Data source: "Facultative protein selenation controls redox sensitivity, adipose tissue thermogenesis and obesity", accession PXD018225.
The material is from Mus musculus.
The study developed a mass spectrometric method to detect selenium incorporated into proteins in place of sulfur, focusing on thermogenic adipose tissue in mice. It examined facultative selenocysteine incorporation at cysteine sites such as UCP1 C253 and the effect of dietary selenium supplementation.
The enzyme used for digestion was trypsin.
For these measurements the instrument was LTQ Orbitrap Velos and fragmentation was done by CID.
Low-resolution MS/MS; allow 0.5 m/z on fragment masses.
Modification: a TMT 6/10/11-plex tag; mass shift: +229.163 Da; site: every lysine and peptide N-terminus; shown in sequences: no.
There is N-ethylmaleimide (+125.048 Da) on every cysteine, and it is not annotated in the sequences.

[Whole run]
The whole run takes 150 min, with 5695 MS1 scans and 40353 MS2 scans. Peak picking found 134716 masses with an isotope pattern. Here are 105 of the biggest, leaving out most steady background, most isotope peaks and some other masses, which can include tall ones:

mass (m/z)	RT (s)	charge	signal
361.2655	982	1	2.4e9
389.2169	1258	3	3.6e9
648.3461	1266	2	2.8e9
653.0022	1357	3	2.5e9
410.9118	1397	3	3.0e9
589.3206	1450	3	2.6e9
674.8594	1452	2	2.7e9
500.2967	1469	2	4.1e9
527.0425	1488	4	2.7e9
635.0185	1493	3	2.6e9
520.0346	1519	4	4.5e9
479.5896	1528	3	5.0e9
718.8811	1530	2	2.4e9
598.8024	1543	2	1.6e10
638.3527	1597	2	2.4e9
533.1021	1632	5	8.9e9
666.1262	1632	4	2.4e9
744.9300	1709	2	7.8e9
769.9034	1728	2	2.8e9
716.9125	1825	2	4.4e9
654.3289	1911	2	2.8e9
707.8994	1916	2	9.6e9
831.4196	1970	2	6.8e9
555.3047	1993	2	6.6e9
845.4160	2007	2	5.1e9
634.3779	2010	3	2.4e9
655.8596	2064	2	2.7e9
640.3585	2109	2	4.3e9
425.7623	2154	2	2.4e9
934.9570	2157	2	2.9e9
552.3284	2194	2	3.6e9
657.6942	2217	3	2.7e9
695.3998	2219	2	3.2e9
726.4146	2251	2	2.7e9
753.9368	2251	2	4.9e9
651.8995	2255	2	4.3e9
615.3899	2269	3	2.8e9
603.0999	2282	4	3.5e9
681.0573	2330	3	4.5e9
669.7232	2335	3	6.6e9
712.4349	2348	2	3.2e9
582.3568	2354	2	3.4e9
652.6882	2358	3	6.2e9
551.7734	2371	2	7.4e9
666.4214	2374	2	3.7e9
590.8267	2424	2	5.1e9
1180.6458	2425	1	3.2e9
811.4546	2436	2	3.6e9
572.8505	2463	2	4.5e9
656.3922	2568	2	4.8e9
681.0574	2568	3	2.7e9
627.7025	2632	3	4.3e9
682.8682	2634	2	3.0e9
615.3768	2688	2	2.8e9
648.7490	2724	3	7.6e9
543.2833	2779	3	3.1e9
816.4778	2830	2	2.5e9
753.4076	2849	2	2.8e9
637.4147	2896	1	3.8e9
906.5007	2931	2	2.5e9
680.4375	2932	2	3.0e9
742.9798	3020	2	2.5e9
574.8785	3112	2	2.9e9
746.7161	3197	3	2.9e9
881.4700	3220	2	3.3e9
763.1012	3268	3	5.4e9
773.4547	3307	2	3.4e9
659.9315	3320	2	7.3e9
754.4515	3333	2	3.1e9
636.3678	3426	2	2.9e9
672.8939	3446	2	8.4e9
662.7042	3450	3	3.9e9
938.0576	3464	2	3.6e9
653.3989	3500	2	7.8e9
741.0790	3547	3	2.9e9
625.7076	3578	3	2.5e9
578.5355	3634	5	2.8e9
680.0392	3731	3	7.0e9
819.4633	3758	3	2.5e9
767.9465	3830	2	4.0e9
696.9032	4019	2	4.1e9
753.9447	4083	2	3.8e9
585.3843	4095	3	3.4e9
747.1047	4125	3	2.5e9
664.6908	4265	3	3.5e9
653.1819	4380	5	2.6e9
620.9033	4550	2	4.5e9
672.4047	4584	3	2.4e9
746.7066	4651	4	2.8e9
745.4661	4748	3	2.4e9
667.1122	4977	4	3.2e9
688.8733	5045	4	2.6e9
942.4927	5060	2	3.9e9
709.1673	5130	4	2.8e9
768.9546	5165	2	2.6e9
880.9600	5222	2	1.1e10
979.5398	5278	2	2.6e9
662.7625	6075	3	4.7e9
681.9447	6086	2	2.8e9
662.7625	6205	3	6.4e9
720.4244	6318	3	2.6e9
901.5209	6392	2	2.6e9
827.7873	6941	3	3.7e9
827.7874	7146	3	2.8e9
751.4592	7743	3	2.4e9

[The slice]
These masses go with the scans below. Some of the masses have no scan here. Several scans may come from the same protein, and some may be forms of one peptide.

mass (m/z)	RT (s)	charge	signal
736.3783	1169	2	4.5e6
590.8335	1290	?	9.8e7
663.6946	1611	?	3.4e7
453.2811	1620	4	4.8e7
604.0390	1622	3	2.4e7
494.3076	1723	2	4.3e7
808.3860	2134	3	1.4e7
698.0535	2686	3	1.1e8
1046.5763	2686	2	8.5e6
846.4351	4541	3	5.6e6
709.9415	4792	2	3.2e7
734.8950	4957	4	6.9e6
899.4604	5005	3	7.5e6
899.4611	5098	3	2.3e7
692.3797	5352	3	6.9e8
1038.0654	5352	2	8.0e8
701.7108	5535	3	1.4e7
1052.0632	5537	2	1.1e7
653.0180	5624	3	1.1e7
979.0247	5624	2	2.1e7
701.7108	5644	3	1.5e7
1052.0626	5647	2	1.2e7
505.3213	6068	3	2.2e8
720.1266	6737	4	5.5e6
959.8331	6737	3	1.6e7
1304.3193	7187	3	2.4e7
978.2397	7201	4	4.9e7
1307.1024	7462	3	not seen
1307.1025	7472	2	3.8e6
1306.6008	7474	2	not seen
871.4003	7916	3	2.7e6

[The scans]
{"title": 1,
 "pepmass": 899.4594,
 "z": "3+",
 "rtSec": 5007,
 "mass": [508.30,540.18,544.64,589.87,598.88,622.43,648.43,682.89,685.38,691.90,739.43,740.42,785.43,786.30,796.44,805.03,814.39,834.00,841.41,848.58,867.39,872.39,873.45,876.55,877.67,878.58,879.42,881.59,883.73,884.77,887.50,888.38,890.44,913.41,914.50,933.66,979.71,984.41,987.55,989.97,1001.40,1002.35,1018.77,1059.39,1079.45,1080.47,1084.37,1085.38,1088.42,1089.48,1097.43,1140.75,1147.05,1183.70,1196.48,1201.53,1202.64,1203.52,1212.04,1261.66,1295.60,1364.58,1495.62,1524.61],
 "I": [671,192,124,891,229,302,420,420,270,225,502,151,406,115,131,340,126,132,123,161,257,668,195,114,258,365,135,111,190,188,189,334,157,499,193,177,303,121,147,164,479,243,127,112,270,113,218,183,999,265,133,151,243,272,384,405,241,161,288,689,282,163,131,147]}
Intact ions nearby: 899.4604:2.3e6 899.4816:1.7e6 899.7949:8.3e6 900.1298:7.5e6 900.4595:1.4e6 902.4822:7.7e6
Possible peptides:
#1 TPEQCPSVVSLLSESYNPHVR (0.99)
From: 26S proteasome non-ATPase regulatory subunit 1 (Psmd1, Q3TXS7)
Peak labels: y4 508.30; y5 622.43; b9²⁺ 648.43; b10-H2O²⁺ 682.89; b4 685.38; b10²⁺ 691.90; b11-H2O²⁺ 739.43; y6 785.43; y6 isotope 786.30; b12²⁺ 805.03; b13²⁺ 848.58; y7 872.39; y7 isotope 873.45; b5 913.41; b5 isotope 914.50; y8-NH3 984.41; y8 1001.40; y8 isotope 1002.35; b7-H2O 1079.45; y9 1088.42; y9 isotope 1089.48; b7 1097.43; y20²⁺ 1183.70; b8 1196.48; y10 1201.53; y10 isotope 1202.64; b19²⁺ 1212.04; b20²⁺ 1261.66; b9 1295.60; b10-H2O 1364.58; b11 1495.62

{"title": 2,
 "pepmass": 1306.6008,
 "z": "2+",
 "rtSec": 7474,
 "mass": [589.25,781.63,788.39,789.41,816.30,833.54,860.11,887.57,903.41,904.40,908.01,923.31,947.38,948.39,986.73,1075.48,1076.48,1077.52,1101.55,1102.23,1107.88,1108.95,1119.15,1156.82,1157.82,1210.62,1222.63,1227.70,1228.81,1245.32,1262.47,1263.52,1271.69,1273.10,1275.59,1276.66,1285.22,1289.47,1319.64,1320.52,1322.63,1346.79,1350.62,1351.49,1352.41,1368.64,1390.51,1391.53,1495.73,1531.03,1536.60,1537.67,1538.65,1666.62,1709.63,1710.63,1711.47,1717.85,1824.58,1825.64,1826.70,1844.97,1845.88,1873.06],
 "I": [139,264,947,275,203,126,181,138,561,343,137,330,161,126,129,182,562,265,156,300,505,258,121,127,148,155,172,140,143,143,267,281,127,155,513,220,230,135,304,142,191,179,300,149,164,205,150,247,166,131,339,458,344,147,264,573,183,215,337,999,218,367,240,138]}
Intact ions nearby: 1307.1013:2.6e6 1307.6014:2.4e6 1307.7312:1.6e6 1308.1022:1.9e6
Possible peptides:
#1 MCINMEWGAFGDDGTLNDIR (0.99)
From: Hexokinase-2 (Hk2, O08528)
Peak labels: b2 589.25; y7 788.39; y7 isotope 789.41; b4 816.30; y15²⁺ 833.54; y8 903.41; y8 isotope 904.40; b5 947.38; y10 1075.48; b6 1076.48; b6 isotope 1077.52; y11 1222.63; b7 1262.47; b8 1319.64; b8 isotope 1320.52; y13 1350.62; y13 isotope 1351.49; b9 1390.51; y14 1536.60; b10 1537.67; b10 isotope 1538.65; b12 1709.63; b13 1824.58

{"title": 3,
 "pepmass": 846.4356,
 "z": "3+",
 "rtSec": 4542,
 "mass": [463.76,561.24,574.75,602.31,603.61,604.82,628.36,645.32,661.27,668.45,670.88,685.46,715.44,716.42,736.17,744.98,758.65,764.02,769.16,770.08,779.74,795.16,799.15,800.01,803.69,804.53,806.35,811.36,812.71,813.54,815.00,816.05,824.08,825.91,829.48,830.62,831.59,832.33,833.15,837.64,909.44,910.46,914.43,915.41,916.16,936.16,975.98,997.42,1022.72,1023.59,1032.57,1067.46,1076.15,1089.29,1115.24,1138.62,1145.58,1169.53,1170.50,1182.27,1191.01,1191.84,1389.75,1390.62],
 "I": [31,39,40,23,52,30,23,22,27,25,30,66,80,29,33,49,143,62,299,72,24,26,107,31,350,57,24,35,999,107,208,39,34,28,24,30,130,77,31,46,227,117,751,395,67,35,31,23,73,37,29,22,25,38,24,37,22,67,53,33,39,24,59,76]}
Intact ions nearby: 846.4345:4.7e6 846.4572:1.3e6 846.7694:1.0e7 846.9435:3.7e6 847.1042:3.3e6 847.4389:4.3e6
Possible peptides:
#1 IAQAGEDPHGYFLPGQFAFSR (0.99)
From: Retinoic acid receptor responder protein 2 (Rarres2, Q9DD06)
Peak labels: b12²⁺ 758.65; y13²⁺ 764.02; b6 799.15; b6 isotope 800.01; y14-H2O²⁺ 803.69; y14²⁺ 812.71; b13²⁺ 815.00; y8 909.44; y8 isotope 910.46; b7 914.43; b7 isotope 915.41; b19²⁺ 1138.62; y10 1169.53; y10 isotope 1170.50; b20²⁺ 1182.27; y12 1389.75

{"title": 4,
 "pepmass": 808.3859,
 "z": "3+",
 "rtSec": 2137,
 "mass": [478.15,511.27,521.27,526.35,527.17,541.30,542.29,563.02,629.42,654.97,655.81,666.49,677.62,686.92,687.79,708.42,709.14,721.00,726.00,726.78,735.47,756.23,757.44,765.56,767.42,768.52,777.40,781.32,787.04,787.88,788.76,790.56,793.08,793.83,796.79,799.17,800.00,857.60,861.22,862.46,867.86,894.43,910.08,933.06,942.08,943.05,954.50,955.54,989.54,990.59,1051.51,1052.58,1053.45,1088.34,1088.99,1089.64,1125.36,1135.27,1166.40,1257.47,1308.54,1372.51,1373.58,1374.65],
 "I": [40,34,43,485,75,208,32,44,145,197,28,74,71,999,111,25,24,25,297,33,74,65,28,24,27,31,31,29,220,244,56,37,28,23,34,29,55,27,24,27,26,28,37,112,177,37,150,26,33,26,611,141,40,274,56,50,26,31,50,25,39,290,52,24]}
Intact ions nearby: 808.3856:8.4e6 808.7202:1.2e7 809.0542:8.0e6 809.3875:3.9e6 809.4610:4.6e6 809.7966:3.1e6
Possible peptides:
#1 WLHCM[+15.9949]TDDPPTTNPPTAR (0.99)
From: NADH dehydrogenase [ubiquinone] 1 alpha subcomplex subunit 12 (Ndufa12, Q7TMF3)
Peak labels: b2-H2O 511.27; y10²⁺ 526.35; y5 541.30; y5 isotope 542.29; b7²⁺ 629.42; b3 666.49; b8²⁺ 686.92; b9²⁺ 735.47; b4 894.43; b13-H2O²⁺ 933.06; b13²⁺ 942.08; y9 954.50; y9 isotope 955.54; y10 1051.51; y10 isotope 1052.58; b16²⁺ 1089.64; b7 1257.47; b8 1372.51; b8 isotope 1373.58

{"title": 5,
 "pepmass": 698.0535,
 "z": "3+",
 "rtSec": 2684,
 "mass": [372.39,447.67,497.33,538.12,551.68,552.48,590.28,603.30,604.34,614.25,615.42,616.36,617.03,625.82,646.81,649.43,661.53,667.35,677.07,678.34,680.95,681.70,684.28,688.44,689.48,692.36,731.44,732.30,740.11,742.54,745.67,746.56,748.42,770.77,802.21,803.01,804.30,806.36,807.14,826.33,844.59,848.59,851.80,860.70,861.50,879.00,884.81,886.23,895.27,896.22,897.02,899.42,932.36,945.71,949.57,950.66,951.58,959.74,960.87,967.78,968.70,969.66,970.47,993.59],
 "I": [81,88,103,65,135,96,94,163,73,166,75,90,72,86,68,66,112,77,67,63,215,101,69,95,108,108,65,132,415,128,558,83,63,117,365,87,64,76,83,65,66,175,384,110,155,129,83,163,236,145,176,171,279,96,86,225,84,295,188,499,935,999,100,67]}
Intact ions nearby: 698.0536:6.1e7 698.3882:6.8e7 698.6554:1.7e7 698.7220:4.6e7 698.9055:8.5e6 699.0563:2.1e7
Possible peptides:
#1 AALEMKEEELVSER (0.99)
From: ATP-binding cassette sub-family D member 1 (Abcd1, P48410)
Peak labels: b2 372.39; y5 603.30; y5 isotope 604.34; b4 614.25; b4 isotope 615.42; b7²⁺ 616.36; b8²⁺ 680.95; precursor-H2O³⁺ 692.36; y6 732.30; y10²⁺ 740.11; b9²⁺ 745.67; b10²⁺ 802.21; y11²⁺ 804.30; b11²⁺ 851.80; b12²⁺ 895.27; b13-H2O²⁺ 950.66; b13²⁺ 959.74

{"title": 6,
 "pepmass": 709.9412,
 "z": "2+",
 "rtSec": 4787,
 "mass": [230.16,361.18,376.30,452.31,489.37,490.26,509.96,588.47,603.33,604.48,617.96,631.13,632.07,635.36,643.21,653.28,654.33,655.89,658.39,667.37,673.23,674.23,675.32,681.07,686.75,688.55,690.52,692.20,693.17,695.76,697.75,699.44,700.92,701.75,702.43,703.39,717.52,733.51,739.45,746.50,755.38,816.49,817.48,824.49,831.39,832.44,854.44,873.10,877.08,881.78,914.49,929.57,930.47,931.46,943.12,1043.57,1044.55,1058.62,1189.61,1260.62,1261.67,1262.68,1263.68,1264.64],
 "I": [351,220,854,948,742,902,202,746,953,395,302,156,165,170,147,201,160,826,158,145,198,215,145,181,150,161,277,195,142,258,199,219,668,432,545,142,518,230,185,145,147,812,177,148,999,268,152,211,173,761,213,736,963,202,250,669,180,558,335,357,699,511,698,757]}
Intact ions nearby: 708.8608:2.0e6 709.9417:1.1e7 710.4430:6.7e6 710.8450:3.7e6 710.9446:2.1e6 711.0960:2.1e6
Possible peptides:
#1 MELVEVLK (0.99)
From: NADH dehydrogenase [ubiquinone] 1 alpha subcomplex subunit 12 (Ndufa12, Q7TMF3)
Peak labels: b1 361.18; y1 376.30; y2 489.37; b2 490.26; y3 588.47; b3 603.33; b3 isotope 604.48; y4-H2O 699.44; precursor-H2O²⁺ 700.92; b4 702.43; b4 isotope 703.39; y4 717.52; y5 816.49; y5 isotope 817.48; b5 831.39; b5 isotope 832.44; y6 929.57; b6 930.47; b6 isotope 931.46; b7 1043.57; b7 isotope 1044.55; y7 1058.62

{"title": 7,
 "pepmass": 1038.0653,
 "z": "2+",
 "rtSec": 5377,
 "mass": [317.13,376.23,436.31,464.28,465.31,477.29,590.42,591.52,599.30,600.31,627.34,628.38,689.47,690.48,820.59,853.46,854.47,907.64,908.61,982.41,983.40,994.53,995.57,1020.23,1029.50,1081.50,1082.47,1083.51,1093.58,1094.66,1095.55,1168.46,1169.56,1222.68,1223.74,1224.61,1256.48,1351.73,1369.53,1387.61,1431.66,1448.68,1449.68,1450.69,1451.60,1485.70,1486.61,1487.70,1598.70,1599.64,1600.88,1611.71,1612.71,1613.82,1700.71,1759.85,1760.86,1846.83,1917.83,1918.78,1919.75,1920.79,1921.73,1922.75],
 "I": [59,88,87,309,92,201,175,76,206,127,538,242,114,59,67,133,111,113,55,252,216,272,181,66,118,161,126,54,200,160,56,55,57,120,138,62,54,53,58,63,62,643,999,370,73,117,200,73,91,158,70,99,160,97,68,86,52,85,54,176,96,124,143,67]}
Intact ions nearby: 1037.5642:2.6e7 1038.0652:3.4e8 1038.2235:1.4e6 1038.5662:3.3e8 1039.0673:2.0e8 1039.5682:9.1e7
Possible peptides:
#1 SFYPEEVSSMVLTK (0.99)
From: Heat shock cognate 71 kDa protein (Hspa8, P63017)
Peak labels: b1 317.13; y1 376.23; a2 436.31; b2 464.28; b2 isotope 465.31; y2 477.29; y3 590.42; y3 isotope 591.52; a3 599.30; b3 627.34; b3 isotope 628.38; y4 689.47; y4 isotope 690.48; y5 820.59; b5 853.46; y6 907.64; y6 isotope 908.61; b6 982.41; y7 994.53; y7 isotope 995.57; b7 1081.50; b7 isotope 1082.47; y8 1093.58; y8 isotope 1094.66; b8 1168.46; y9 1222.68; y10 1351.73; b10-NH3 1369.53; y11-NH3 1431.66; y11 1448.68; b11 1485.70; b12 1598.70; y12 1611.71

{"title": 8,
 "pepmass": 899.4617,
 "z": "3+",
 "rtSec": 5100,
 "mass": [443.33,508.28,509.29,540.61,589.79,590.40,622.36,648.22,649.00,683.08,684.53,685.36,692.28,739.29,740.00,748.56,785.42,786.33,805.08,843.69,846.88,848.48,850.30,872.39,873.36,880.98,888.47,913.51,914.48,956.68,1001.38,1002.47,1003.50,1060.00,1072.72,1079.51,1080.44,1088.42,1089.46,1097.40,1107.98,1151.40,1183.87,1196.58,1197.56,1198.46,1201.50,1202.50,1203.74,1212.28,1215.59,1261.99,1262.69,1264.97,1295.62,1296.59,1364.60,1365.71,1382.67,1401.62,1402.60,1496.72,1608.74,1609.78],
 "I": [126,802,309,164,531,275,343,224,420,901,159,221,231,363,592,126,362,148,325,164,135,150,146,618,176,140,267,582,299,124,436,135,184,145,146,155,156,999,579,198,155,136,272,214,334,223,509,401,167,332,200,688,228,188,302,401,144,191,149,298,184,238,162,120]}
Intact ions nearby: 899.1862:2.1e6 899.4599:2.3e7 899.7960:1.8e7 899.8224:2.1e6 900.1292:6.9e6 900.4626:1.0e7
Same precursor as scan 1, but 2 min later. The peaks in common include scan 1's y4, y5, y6, y7, y8, y9, y10 and y20²⁺.
Possible peptides:
#1 TPEQCPSVVSLLSESYNPHVR (0.99)
From: 26S proteasome non-ATPase regulatory subunit 1 (Psmd1, Q3TXS7)
Peak labels: y4 508.28; y4 isotope 509.29; y5 622.36; b10-H2O²⁺ 683.08; b4 685.36; b10²⁺ or y12-H2O²⁺ 692.28; b11-H2O²⁺ 739.29; b11²⁺ 748.56; y6 785.42; y6 isotope 786.33; b12²⁺ 805.08; b13²⁺ 848.48; y7 872.39; y7 isotope 873.36; b15²⁺ 956.68; y8 1001.38; y8 isotope 1002.47; b7-H2O 1079.51; b7-NH3 1080.44; y9 1088.42; y9 isotope 1089.46; b7 1097.40; y20²⁺ 1183.87; b8 1196.58; y10 1201.50; y10 isotope 1202.50; b19²⁺ 1212.28; b20²⁺ 1261.99; b9 1295.62; b10-H2O 1364.60; b10 1382.67; y12 1401.62; y12 isotope 1402.60; b12 1608.74; b12 isotope 1609.78

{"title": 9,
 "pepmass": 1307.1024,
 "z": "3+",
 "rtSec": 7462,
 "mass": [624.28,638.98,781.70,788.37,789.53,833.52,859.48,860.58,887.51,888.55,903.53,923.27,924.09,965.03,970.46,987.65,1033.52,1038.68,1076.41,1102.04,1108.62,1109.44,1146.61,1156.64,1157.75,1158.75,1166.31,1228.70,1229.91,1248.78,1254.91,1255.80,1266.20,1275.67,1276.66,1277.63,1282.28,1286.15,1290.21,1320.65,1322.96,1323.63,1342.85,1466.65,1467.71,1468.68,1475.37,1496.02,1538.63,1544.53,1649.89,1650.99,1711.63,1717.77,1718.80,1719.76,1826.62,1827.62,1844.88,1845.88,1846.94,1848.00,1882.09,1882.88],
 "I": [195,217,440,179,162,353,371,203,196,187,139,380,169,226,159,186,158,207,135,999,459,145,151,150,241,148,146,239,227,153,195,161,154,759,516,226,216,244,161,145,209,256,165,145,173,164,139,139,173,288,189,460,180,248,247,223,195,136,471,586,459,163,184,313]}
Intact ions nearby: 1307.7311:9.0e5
Possible peptides: none found

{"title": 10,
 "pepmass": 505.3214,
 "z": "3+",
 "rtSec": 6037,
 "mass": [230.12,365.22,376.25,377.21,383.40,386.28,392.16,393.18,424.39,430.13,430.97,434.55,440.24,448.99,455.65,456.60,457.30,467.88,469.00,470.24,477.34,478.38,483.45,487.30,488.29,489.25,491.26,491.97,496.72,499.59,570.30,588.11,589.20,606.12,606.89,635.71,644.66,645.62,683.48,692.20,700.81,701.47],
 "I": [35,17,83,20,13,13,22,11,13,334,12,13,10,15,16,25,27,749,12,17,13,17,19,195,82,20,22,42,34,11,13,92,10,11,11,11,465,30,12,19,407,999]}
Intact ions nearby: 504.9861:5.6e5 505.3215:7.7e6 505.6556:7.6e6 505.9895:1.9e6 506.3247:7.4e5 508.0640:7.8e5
Possible peptides:
#1 CELLLVLK (0.85)
#2 something else (0.15)
From: Zinc finger protein 292 (Zfp292, Q9Z2U2)
Peak labels: y1 376.25; y1 isotope 377.21; a1 430.13; y3 588.11; y3 isotope 589.20; y4 701.47

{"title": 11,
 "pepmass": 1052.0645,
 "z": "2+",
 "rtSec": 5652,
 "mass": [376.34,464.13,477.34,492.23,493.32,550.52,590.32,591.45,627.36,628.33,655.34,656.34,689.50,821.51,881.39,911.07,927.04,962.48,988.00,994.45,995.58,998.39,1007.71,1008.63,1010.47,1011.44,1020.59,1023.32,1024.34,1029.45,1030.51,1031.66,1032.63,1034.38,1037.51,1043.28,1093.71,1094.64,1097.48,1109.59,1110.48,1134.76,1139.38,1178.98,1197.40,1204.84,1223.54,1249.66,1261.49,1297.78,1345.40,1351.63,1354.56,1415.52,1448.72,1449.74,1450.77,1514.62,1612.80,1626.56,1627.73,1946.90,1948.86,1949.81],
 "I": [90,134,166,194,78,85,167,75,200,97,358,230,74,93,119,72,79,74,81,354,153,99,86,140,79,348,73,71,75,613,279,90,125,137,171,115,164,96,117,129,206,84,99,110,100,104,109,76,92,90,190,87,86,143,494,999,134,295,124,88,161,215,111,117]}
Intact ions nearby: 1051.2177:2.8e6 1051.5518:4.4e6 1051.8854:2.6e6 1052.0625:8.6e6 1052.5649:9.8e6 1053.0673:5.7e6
Compared with scan 7, the neutral mass is about 28.00 Da heavier. The peaks in common include that scan's y1, y2, y3, y4, y7, y8, y10 and y11. Moved by the same mass: that scan's b2 to 492.23, b3 to 655.34, b5 to 881.39, b6 to 1010.47, b7 to 1109.59.
Possible peptides:
#1 S[+27.9949]FYPEEVSSMVLTK (0.85)
#2 something else (0.15)
From: Heat shock cognate 71 kDa protein (Hspa8, P63017)
Peak labels: y1 376.34; a2 464.13; y2 477.34; b2 492.23; b2 isotope 493.32; y3 590.32; y3 isotope 591.45; a3 627.36; b3 655.34; y4 689.50; b5 881.39; y7 994.45; y7 isotope 995.58; b6 1010.47; precursor-H2O²⁺ 1043.28; y8 1093.71; y8 isotope 1094.64; b7 1109.59; y10 1351.63; y11 1448.72

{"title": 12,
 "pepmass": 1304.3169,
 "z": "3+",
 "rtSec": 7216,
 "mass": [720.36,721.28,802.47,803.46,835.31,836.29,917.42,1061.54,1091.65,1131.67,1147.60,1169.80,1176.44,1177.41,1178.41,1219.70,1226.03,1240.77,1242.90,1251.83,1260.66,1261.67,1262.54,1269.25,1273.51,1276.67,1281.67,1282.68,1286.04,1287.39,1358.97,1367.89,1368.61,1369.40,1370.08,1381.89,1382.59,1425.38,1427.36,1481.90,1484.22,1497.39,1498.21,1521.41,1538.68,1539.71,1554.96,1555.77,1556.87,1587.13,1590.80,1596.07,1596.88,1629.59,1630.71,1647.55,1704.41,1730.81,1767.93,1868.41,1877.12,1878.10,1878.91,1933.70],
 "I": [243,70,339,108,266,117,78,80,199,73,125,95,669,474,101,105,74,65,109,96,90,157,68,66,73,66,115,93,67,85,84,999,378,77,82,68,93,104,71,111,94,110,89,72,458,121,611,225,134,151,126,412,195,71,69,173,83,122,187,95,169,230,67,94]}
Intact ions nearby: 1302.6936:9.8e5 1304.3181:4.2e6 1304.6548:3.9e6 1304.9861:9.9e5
Possible peptides:
#1 FCDDILDSYFRPGPGGVSPAGQ[+0.9840]EMVDANLQK (0.55)
#2 FCDDILDSYFRPGPGGVSPAGQEMVDANLQK with an M+1 precursor (0.25)
#3 something else (0.20)
From: Metaxin (Mtx3, D3YTP3), if the peptide is right
Peak labels (top candidate): b3 720.36; b3 isotope 721.28; y5 802.47; y5 isotope 803.46; b4 835.31; b4 isotope 836.29; y6 917.42; b6 1061.54; y20²⁺ 1091.65; y8 1147.60; y21²⁺ 1169.80; b7 1176.44; b7 isotope 1177.41; y9 1276.67; y24²⁺ 1367.89; b23²⁺ 1382.59; y27²⁺ 1538.68; b26²⁺ 1554.96; b27²⁺ 1590.80; y28²⁺ 1596.07; b28²⁺ 1647.55; b29²⁺ 1704.41; y30²⁺ 1767.93

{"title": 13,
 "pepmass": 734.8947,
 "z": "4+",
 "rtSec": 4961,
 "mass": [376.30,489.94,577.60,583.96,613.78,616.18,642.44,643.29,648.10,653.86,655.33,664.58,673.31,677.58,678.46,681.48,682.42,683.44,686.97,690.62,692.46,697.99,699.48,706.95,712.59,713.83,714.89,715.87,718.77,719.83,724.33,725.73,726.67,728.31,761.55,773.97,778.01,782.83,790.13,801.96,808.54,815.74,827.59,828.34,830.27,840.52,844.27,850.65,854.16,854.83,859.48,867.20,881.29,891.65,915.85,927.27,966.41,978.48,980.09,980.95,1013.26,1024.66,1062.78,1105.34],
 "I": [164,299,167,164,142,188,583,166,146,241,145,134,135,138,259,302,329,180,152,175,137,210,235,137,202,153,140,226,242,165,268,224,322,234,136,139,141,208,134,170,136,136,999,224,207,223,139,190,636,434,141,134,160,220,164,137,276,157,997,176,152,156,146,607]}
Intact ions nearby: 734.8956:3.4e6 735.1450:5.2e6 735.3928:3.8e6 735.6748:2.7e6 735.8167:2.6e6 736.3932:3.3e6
Possible peptides:
#1 HYPTPSGWQPPRDPLPSLPYFVR (0.99)
From: Large ribosomal subunit protein mL49 (Mrpl49, Q9CQ40)
Peak labels: y8²⁺ 489.94; b9²⁺ 642.44; y5 681.48; b4 728.31; y14²⁺ 827.59; y7 881.29; y15²⁺ 891.65; y8 978.48; b15²⁺ 980.09; y17²⁺ 1013.26; y19²⁺ 1105.34

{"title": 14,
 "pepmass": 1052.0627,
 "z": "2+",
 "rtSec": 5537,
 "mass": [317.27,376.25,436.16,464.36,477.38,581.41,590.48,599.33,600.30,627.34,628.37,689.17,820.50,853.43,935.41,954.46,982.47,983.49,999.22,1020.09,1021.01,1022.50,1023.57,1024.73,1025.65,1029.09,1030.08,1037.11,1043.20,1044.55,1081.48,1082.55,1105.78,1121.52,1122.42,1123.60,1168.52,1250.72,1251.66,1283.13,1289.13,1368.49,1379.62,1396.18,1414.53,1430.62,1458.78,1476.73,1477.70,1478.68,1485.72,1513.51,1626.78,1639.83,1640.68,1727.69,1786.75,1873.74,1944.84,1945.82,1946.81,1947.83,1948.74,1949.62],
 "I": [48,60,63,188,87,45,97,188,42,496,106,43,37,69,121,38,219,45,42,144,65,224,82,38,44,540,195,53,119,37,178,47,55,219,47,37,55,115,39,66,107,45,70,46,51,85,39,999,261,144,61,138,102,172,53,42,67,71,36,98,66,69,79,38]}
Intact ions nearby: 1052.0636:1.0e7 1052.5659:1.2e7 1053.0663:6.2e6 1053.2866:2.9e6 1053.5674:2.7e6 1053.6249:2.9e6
Same precursor as scan 11, but 2 min earlier. A modification may sit on another residue here, which would move the fragments between the two sites. The peaks in common include scan 11's y1, y2 and y3.
Possible peptides:
#1 SFYPEEVSS[+27.9949]MVLTK (0.90)
From: Heat shock cognate 71 kDa protein (Hspa8, P63017)
Peak labels: b1 317.27; y1 376.25; a2 436.16; b2 464.36; y2 477.38; y3 590.48; a3 599.33; b3 627.34; b3 isotope 628.37; y5 820.50; b5 853.43; y6 935.41; a6 954.46; b6 982.47; b6 isotope 983.49; y7 1022.50; y7 isotope 1023.57; precursor-H2O²⁺ 1043.20; b7 1081.48; b7 isotope 1082.55; y8 1121.52; y8 isotope 1122.42; b8 1168.52; y9 1250.72; y9 isotope 1251.66; y10 1379.62; b10 1414.53; y11-H2O 1458.78; y11 1476.73; y11 isotope 1477.70; a11 1485.72; b11 1513.51; b12 1626.78; y12 1639.83; y12 isotope 1640.68; b13 1727.69; y13 1786.75

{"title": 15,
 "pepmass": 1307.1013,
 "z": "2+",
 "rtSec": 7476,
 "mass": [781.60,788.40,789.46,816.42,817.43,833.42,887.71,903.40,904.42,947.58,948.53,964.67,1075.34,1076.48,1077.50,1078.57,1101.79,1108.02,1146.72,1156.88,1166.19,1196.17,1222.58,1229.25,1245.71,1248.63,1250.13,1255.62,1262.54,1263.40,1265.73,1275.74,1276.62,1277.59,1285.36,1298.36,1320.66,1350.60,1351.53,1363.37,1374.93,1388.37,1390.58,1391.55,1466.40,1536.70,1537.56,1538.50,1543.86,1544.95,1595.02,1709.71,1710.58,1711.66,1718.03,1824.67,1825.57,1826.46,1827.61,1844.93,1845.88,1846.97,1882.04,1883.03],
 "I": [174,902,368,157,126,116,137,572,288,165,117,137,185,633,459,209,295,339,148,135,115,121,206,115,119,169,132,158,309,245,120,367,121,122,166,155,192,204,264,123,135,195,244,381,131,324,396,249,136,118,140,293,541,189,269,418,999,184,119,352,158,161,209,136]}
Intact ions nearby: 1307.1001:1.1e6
Possible peptides:
#1 MCINMEWGAFGDDGTLNDIR with an M+1 precursor (0.99)
From: Hexokinase-2 (Hk2, O08528)
Peak labels: y7 788.40; y7 isotope 789.46; b4 816.42; y15²⁺ 833.42; y8 903.40; y8 isotope 904.42; y10 1075.34; b6 1076.48; b6 isotope 1077.50; y11 1222.58; b7 1262.54; b7 isotope 1263.40; y13 1350.60; b9 1390.58; y14 1536.70; b10 1537.56; b10 isotope 1538.50; b12 1709.71; b13 1824.67

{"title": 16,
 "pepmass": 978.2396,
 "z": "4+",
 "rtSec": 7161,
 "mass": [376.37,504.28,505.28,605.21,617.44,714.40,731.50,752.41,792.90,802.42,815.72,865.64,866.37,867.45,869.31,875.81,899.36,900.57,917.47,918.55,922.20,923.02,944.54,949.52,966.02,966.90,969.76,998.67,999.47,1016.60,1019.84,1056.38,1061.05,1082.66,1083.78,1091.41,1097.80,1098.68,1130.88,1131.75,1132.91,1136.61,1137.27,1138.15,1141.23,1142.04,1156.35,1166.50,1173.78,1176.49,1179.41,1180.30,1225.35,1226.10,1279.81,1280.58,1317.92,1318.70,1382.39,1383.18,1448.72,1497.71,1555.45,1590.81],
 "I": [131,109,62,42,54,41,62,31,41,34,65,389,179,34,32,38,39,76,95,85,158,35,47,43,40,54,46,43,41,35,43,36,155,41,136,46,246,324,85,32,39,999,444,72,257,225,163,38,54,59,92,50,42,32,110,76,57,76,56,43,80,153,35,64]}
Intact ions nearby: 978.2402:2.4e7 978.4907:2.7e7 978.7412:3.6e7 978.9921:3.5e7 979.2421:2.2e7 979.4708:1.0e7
Possible peptides:
#1 FCDDILDSYFRPGPGGVSPAGQEMVDANLQK (0.99)
From: Metaxin (Mtx3, D3YTP3)
Peak labels: y1 376.37; y2 504.28; b2 605.21; y3 617.44; y4-NH3 714.40; y5 802.42; b11²⁺ 865.64; y6 917.47; y7 1016.60; b17²⁺ 1097.80; b18²⁺ 1141.23; b7 1176.49; b23²⁺ 1382.39

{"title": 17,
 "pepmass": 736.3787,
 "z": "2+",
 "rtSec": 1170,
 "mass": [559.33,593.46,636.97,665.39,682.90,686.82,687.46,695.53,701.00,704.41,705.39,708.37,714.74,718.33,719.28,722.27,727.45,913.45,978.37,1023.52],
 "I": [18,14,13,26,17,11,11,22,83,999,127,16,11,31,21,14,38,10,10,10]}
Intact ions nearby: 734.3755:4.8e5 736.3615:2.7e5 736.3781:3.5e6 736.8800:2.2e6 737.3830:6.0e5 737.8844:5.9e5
Possible peptides:
#1 SIEQSGM[+15.9949]YGVR (0.90)
From: Protein CEBPZOS (Cebpzos, Q8BTE5)
Peak labels: precursor-H2O²⁺ 727.45

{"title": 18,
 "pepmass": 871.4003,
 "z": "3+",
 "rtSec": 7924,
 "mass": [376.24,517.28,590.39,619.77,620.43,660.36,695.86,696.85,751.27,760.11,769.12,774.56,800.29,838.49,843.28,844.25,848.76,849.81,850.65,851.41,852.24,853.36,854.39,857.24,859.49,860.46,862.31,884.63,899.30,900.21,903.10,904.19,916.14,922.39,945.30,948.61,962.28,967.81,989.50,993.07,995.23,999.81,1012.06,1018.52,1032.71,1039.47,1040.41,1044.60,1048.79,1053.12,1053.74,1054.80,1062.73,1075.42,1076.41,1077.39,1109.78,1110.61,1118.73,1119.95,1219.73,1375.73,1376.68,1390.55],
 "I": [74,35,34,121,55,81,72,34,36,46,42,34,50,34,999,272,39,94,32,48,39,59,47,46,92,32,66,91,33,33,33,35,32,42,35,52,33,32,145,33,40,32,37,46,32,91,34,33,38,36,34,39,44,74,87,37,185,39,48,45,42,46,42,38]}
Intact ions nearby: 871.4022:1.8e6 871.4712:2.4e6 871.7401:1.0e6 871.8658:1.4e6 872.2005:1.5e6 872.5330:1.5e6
The same neutral mass as scan 2, in a different charge state, but 7 min later. Recurring here: scan 2's b6, b9 and y10.
Possible peptides:
#1 MCINMEWGAFGDDGTLNDIR (0.90)
From: Hexokinase-2 (Hk2, O08528)
Peak labels: y4 517.28; b8²⁺ 660.36; y9 1018.52; b16-H2O²⁺ 1039.47; y10 1075.42; b6 1076.41; b6 isotope 1077.39; b19²⁺ 1219.73; b9 1390.55

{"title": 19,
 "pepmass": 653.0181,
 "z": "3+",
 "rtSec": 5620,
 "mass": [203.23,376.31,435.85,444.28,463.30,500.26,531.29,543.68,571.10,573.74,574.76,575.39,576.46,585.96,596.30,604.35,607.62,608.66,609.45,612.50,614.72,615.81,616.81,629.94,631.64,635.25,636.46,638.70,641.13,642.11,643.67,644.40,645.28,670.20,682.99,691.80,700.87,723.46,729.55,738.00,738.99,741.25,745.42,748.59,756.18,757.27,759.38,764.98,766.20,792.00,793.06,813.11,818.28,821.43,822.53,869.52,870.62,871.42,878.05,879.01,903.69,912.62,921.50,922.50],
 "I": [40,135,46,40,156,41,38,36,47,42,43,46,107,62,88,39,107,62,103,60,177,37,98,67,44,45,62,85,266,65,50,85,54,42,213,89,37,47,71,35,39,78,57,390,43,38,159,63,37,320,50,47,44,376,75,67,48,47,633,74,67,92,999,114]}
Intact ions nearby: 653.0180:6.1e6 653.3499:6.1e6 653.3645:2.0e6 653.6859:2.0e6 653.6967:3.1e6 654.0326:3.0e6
Possible peptides:
#1 LTPAEEESNSLQLLSP (0.90)
From: Metaxin (Mtx3, D3YTP3)
Peak labels: y2 203.23; b2 444.28; b4 612.50; b10²⁺ 644.40; b11-H2O²⁺ 691.80; b5-H2O 723.46; b13²⁺ 821.43; b14²⁺ 878.05; b15-H2O²⁺ 912.62; b15²⁺ 921.50

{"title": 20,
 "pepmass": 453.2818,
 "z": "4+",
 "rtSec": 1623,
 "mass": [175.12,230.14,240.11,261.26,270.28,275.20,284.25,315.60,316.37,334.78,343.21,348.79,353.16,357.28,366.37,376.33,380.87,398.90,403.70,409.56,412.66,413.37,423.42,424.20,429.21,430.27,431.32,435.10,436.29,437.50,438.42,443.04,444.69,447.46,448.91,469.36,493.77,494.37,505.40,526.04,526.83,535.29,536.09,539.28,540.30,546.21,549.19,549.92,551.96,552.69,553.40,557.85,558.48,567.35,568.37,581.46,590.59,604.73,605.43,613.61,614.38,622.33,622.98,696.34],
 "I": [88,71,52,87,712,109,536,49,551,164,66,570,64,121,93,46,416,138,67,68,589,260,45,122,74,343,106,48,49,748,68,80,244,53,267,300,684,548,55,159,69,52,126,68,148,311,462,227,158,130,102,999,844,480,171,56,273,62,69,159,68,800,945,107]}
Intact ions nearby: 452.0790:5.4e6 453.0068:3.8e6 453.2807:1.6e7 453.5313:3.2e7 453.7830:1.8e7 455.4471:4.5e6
Possible peptides:
#1 LSHEQLLEVKR (0.99)
From: Hexokinase-2 (Hk2, O08528)
Peak labels: y1 175.12; b3²⁺ 284.25; y3²⁺ 316.37; b1 343.21; b4²⁺ 348.79; y4²⁺ 380.87; b5²⁺ 412.66; b2 430.27; b2 isotope 431.32; y5²⁺ 437.50; precursor-H2O⁴⁺ 448.91; b6²⁺ 469.36; y6²⁺ 493.77; b7²⁺ 526.04; a3 539.28; b10³⁺ 546.21; y7²⁺ 557.85; b3 567.35; b3 isotope 568.37; b8²⁺ 590.59; y8²⁺ 622.33; b4 696.34

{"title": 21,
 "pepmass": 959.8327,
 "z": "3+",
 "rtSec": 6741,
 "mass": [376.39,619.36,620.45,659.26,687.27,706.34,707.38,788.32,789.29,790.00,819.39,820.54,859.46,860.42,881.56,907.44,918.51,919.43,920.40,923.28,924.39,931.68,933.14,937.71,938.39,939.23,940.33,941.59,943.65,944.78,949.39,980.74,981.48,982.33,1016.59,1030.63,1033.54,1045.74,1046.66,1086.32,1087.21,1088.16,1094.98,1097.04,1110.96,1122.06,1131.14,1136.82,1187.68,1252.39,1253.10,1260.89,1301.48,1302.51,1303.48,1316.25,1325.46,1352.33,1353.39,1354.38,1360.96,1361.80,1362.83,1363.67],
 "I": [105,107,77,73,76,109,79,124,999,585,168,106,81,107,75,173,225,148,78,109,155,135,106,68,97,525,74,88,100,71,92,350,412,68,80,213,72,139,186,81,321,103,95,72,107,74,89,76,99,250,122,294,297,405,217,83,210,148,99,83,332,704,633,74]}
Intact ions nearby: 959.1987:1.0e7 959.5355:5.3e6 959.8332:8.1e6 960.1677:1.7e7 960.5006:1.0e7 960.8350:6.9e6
Possible peptides:
#1 EGGWEAVCDWKDVLSGGEK (0.99)
From: ATP-binding cassette sub-family D member 1 (Abcd1, P48410)
Peak labels: y1 376.39; y4 619.36; b4 659.26; y5 706.34; b5 788.32; y10²⁺ 789.29; y6 819.39; y6 isotope 820.54; b6 859.46; y7 918.51; y7 isotope 919.43; b11²⁺ 923.28; b12²⁺ 980.74; y8 1033.54; y14²⁺ 1045.74; b9 1301.48

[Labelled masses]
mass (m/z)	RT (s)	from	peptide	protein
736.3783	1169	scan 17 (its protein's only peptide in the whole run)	SIEQSGM[+15.9949]YGVR	Cebpzos (rests on one peptide)
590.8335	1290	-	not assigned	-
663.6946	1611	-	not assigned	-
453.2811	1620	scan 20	LSHEQLLEVKR	Hk2
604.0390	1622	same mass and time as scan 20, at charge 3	LSHEQLLEVKR	Hk2
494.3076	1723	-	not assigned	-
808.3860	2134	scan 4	WLHCM[+15.9949]TDDPPTTNPPTAR	Ndufa12
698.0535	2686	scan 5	AALEMKEEELVSER	Abcd1
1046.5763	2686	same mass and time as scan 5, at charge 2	AALEMKEEELVSER	Abcd1
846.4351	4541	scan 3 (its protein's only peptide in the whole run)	IAQAGEDPHGYFLPGQFAFSR	Rarres2 (rests on one peptide)
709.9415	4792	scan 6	MELVEVLK	Ndufa12
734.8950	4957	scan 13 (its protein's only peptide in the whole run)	HYPTPSGWQPPRDPLPSLPYFVR	Mrpl49 (rests on one peptide)
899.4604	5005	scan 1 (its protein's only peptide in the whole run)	TPEQCPSVVSLLSESYNPHVR	Psmd1 (rests on one peptide)
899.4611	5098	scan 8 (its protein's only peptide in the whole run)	TPEQCPSVVSLLSESYNPHVR	Psmd1 (rests on one peptide)
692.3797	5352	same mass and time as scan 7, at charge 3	SFYPEEVSSMVLTK	Hspa8
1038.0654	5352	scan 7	SFYPEEVSSMVLTK	Hspa8
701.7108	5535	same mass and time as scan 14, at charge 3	SFYPEEVSS[+27.9949]MVLTK	Hspa8
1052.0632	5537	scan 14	SFYPEEVSS[+27.9949]MVLTK	Hspa8
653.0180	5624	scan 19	LTPAEEESNSLQLLSP	Mtx3
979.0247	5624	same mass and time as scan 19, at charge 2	LTPAEEESNSLQLLSP	Mtx3
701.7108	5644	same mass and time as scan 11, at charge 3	S[+27.9949]FYPEEVSSMVLTK	Hspa8
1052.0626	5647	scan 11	S[+27.9949]FYPEEVSSMVLTK	Hspa8
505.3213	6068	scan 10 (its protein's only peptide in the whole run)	CELLLVLK	Zfp292 (rests on one peptide)
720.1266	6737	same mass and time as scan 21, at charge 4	EGGWEAVCDWKDVLSGGEK	Abcd1
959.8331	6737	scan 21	EGGWEAVCDWKDVLSGGEK	Abcd1
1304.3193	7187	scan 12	FCDDILDSYFRPGPGGVSPAGQ[+0.9840]EMVDANLQK (uncertain)	Mtx3, if the peptide is right
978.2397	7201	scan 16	FCDDILDSYFRPGPGGVSPAGQEMVDANLQK	Mtx3
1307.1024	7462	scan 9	not assigned	-
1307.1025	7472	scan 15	MCINMEWGAFGDDGTLNDIR with an M+1 precursor	Hk2
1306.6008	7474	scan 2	MCINMEWGAFGDDGTLNDIR	Hk2
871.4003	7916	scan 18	MCINMEWGAFGDDGTLNDIR	Hk2

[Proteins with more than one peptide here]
- Scans 2, 15, 18 and 20: 2 peptides of Hexokinase-2 (Hk2, O08528). These scans cover residues 255-274 and 479-489 of its 917 residues.
- Scans 4 and 6: 2 peptides of NADH dehydrogenase [ubiquinone] 1 alpha subcomplex subunit 12 (Ndufa12, Q7TMF3). These scans cover residues 1-8 and 89-106 of its 145 residues.
- Scans 5 and 21: 2 peptides of ATP-binding cassette sub-family D member 1 (Abcd1, P48410). These scans cover residues 368-381 and 592-610 of its 736 residues.
- Scans 16 and 19: 2 peptides of Metaxin (Mtx3, D3YTP3). These scans cover residues 232-262 and 297-312 of its 312 residues. Scan 12 may belong here too.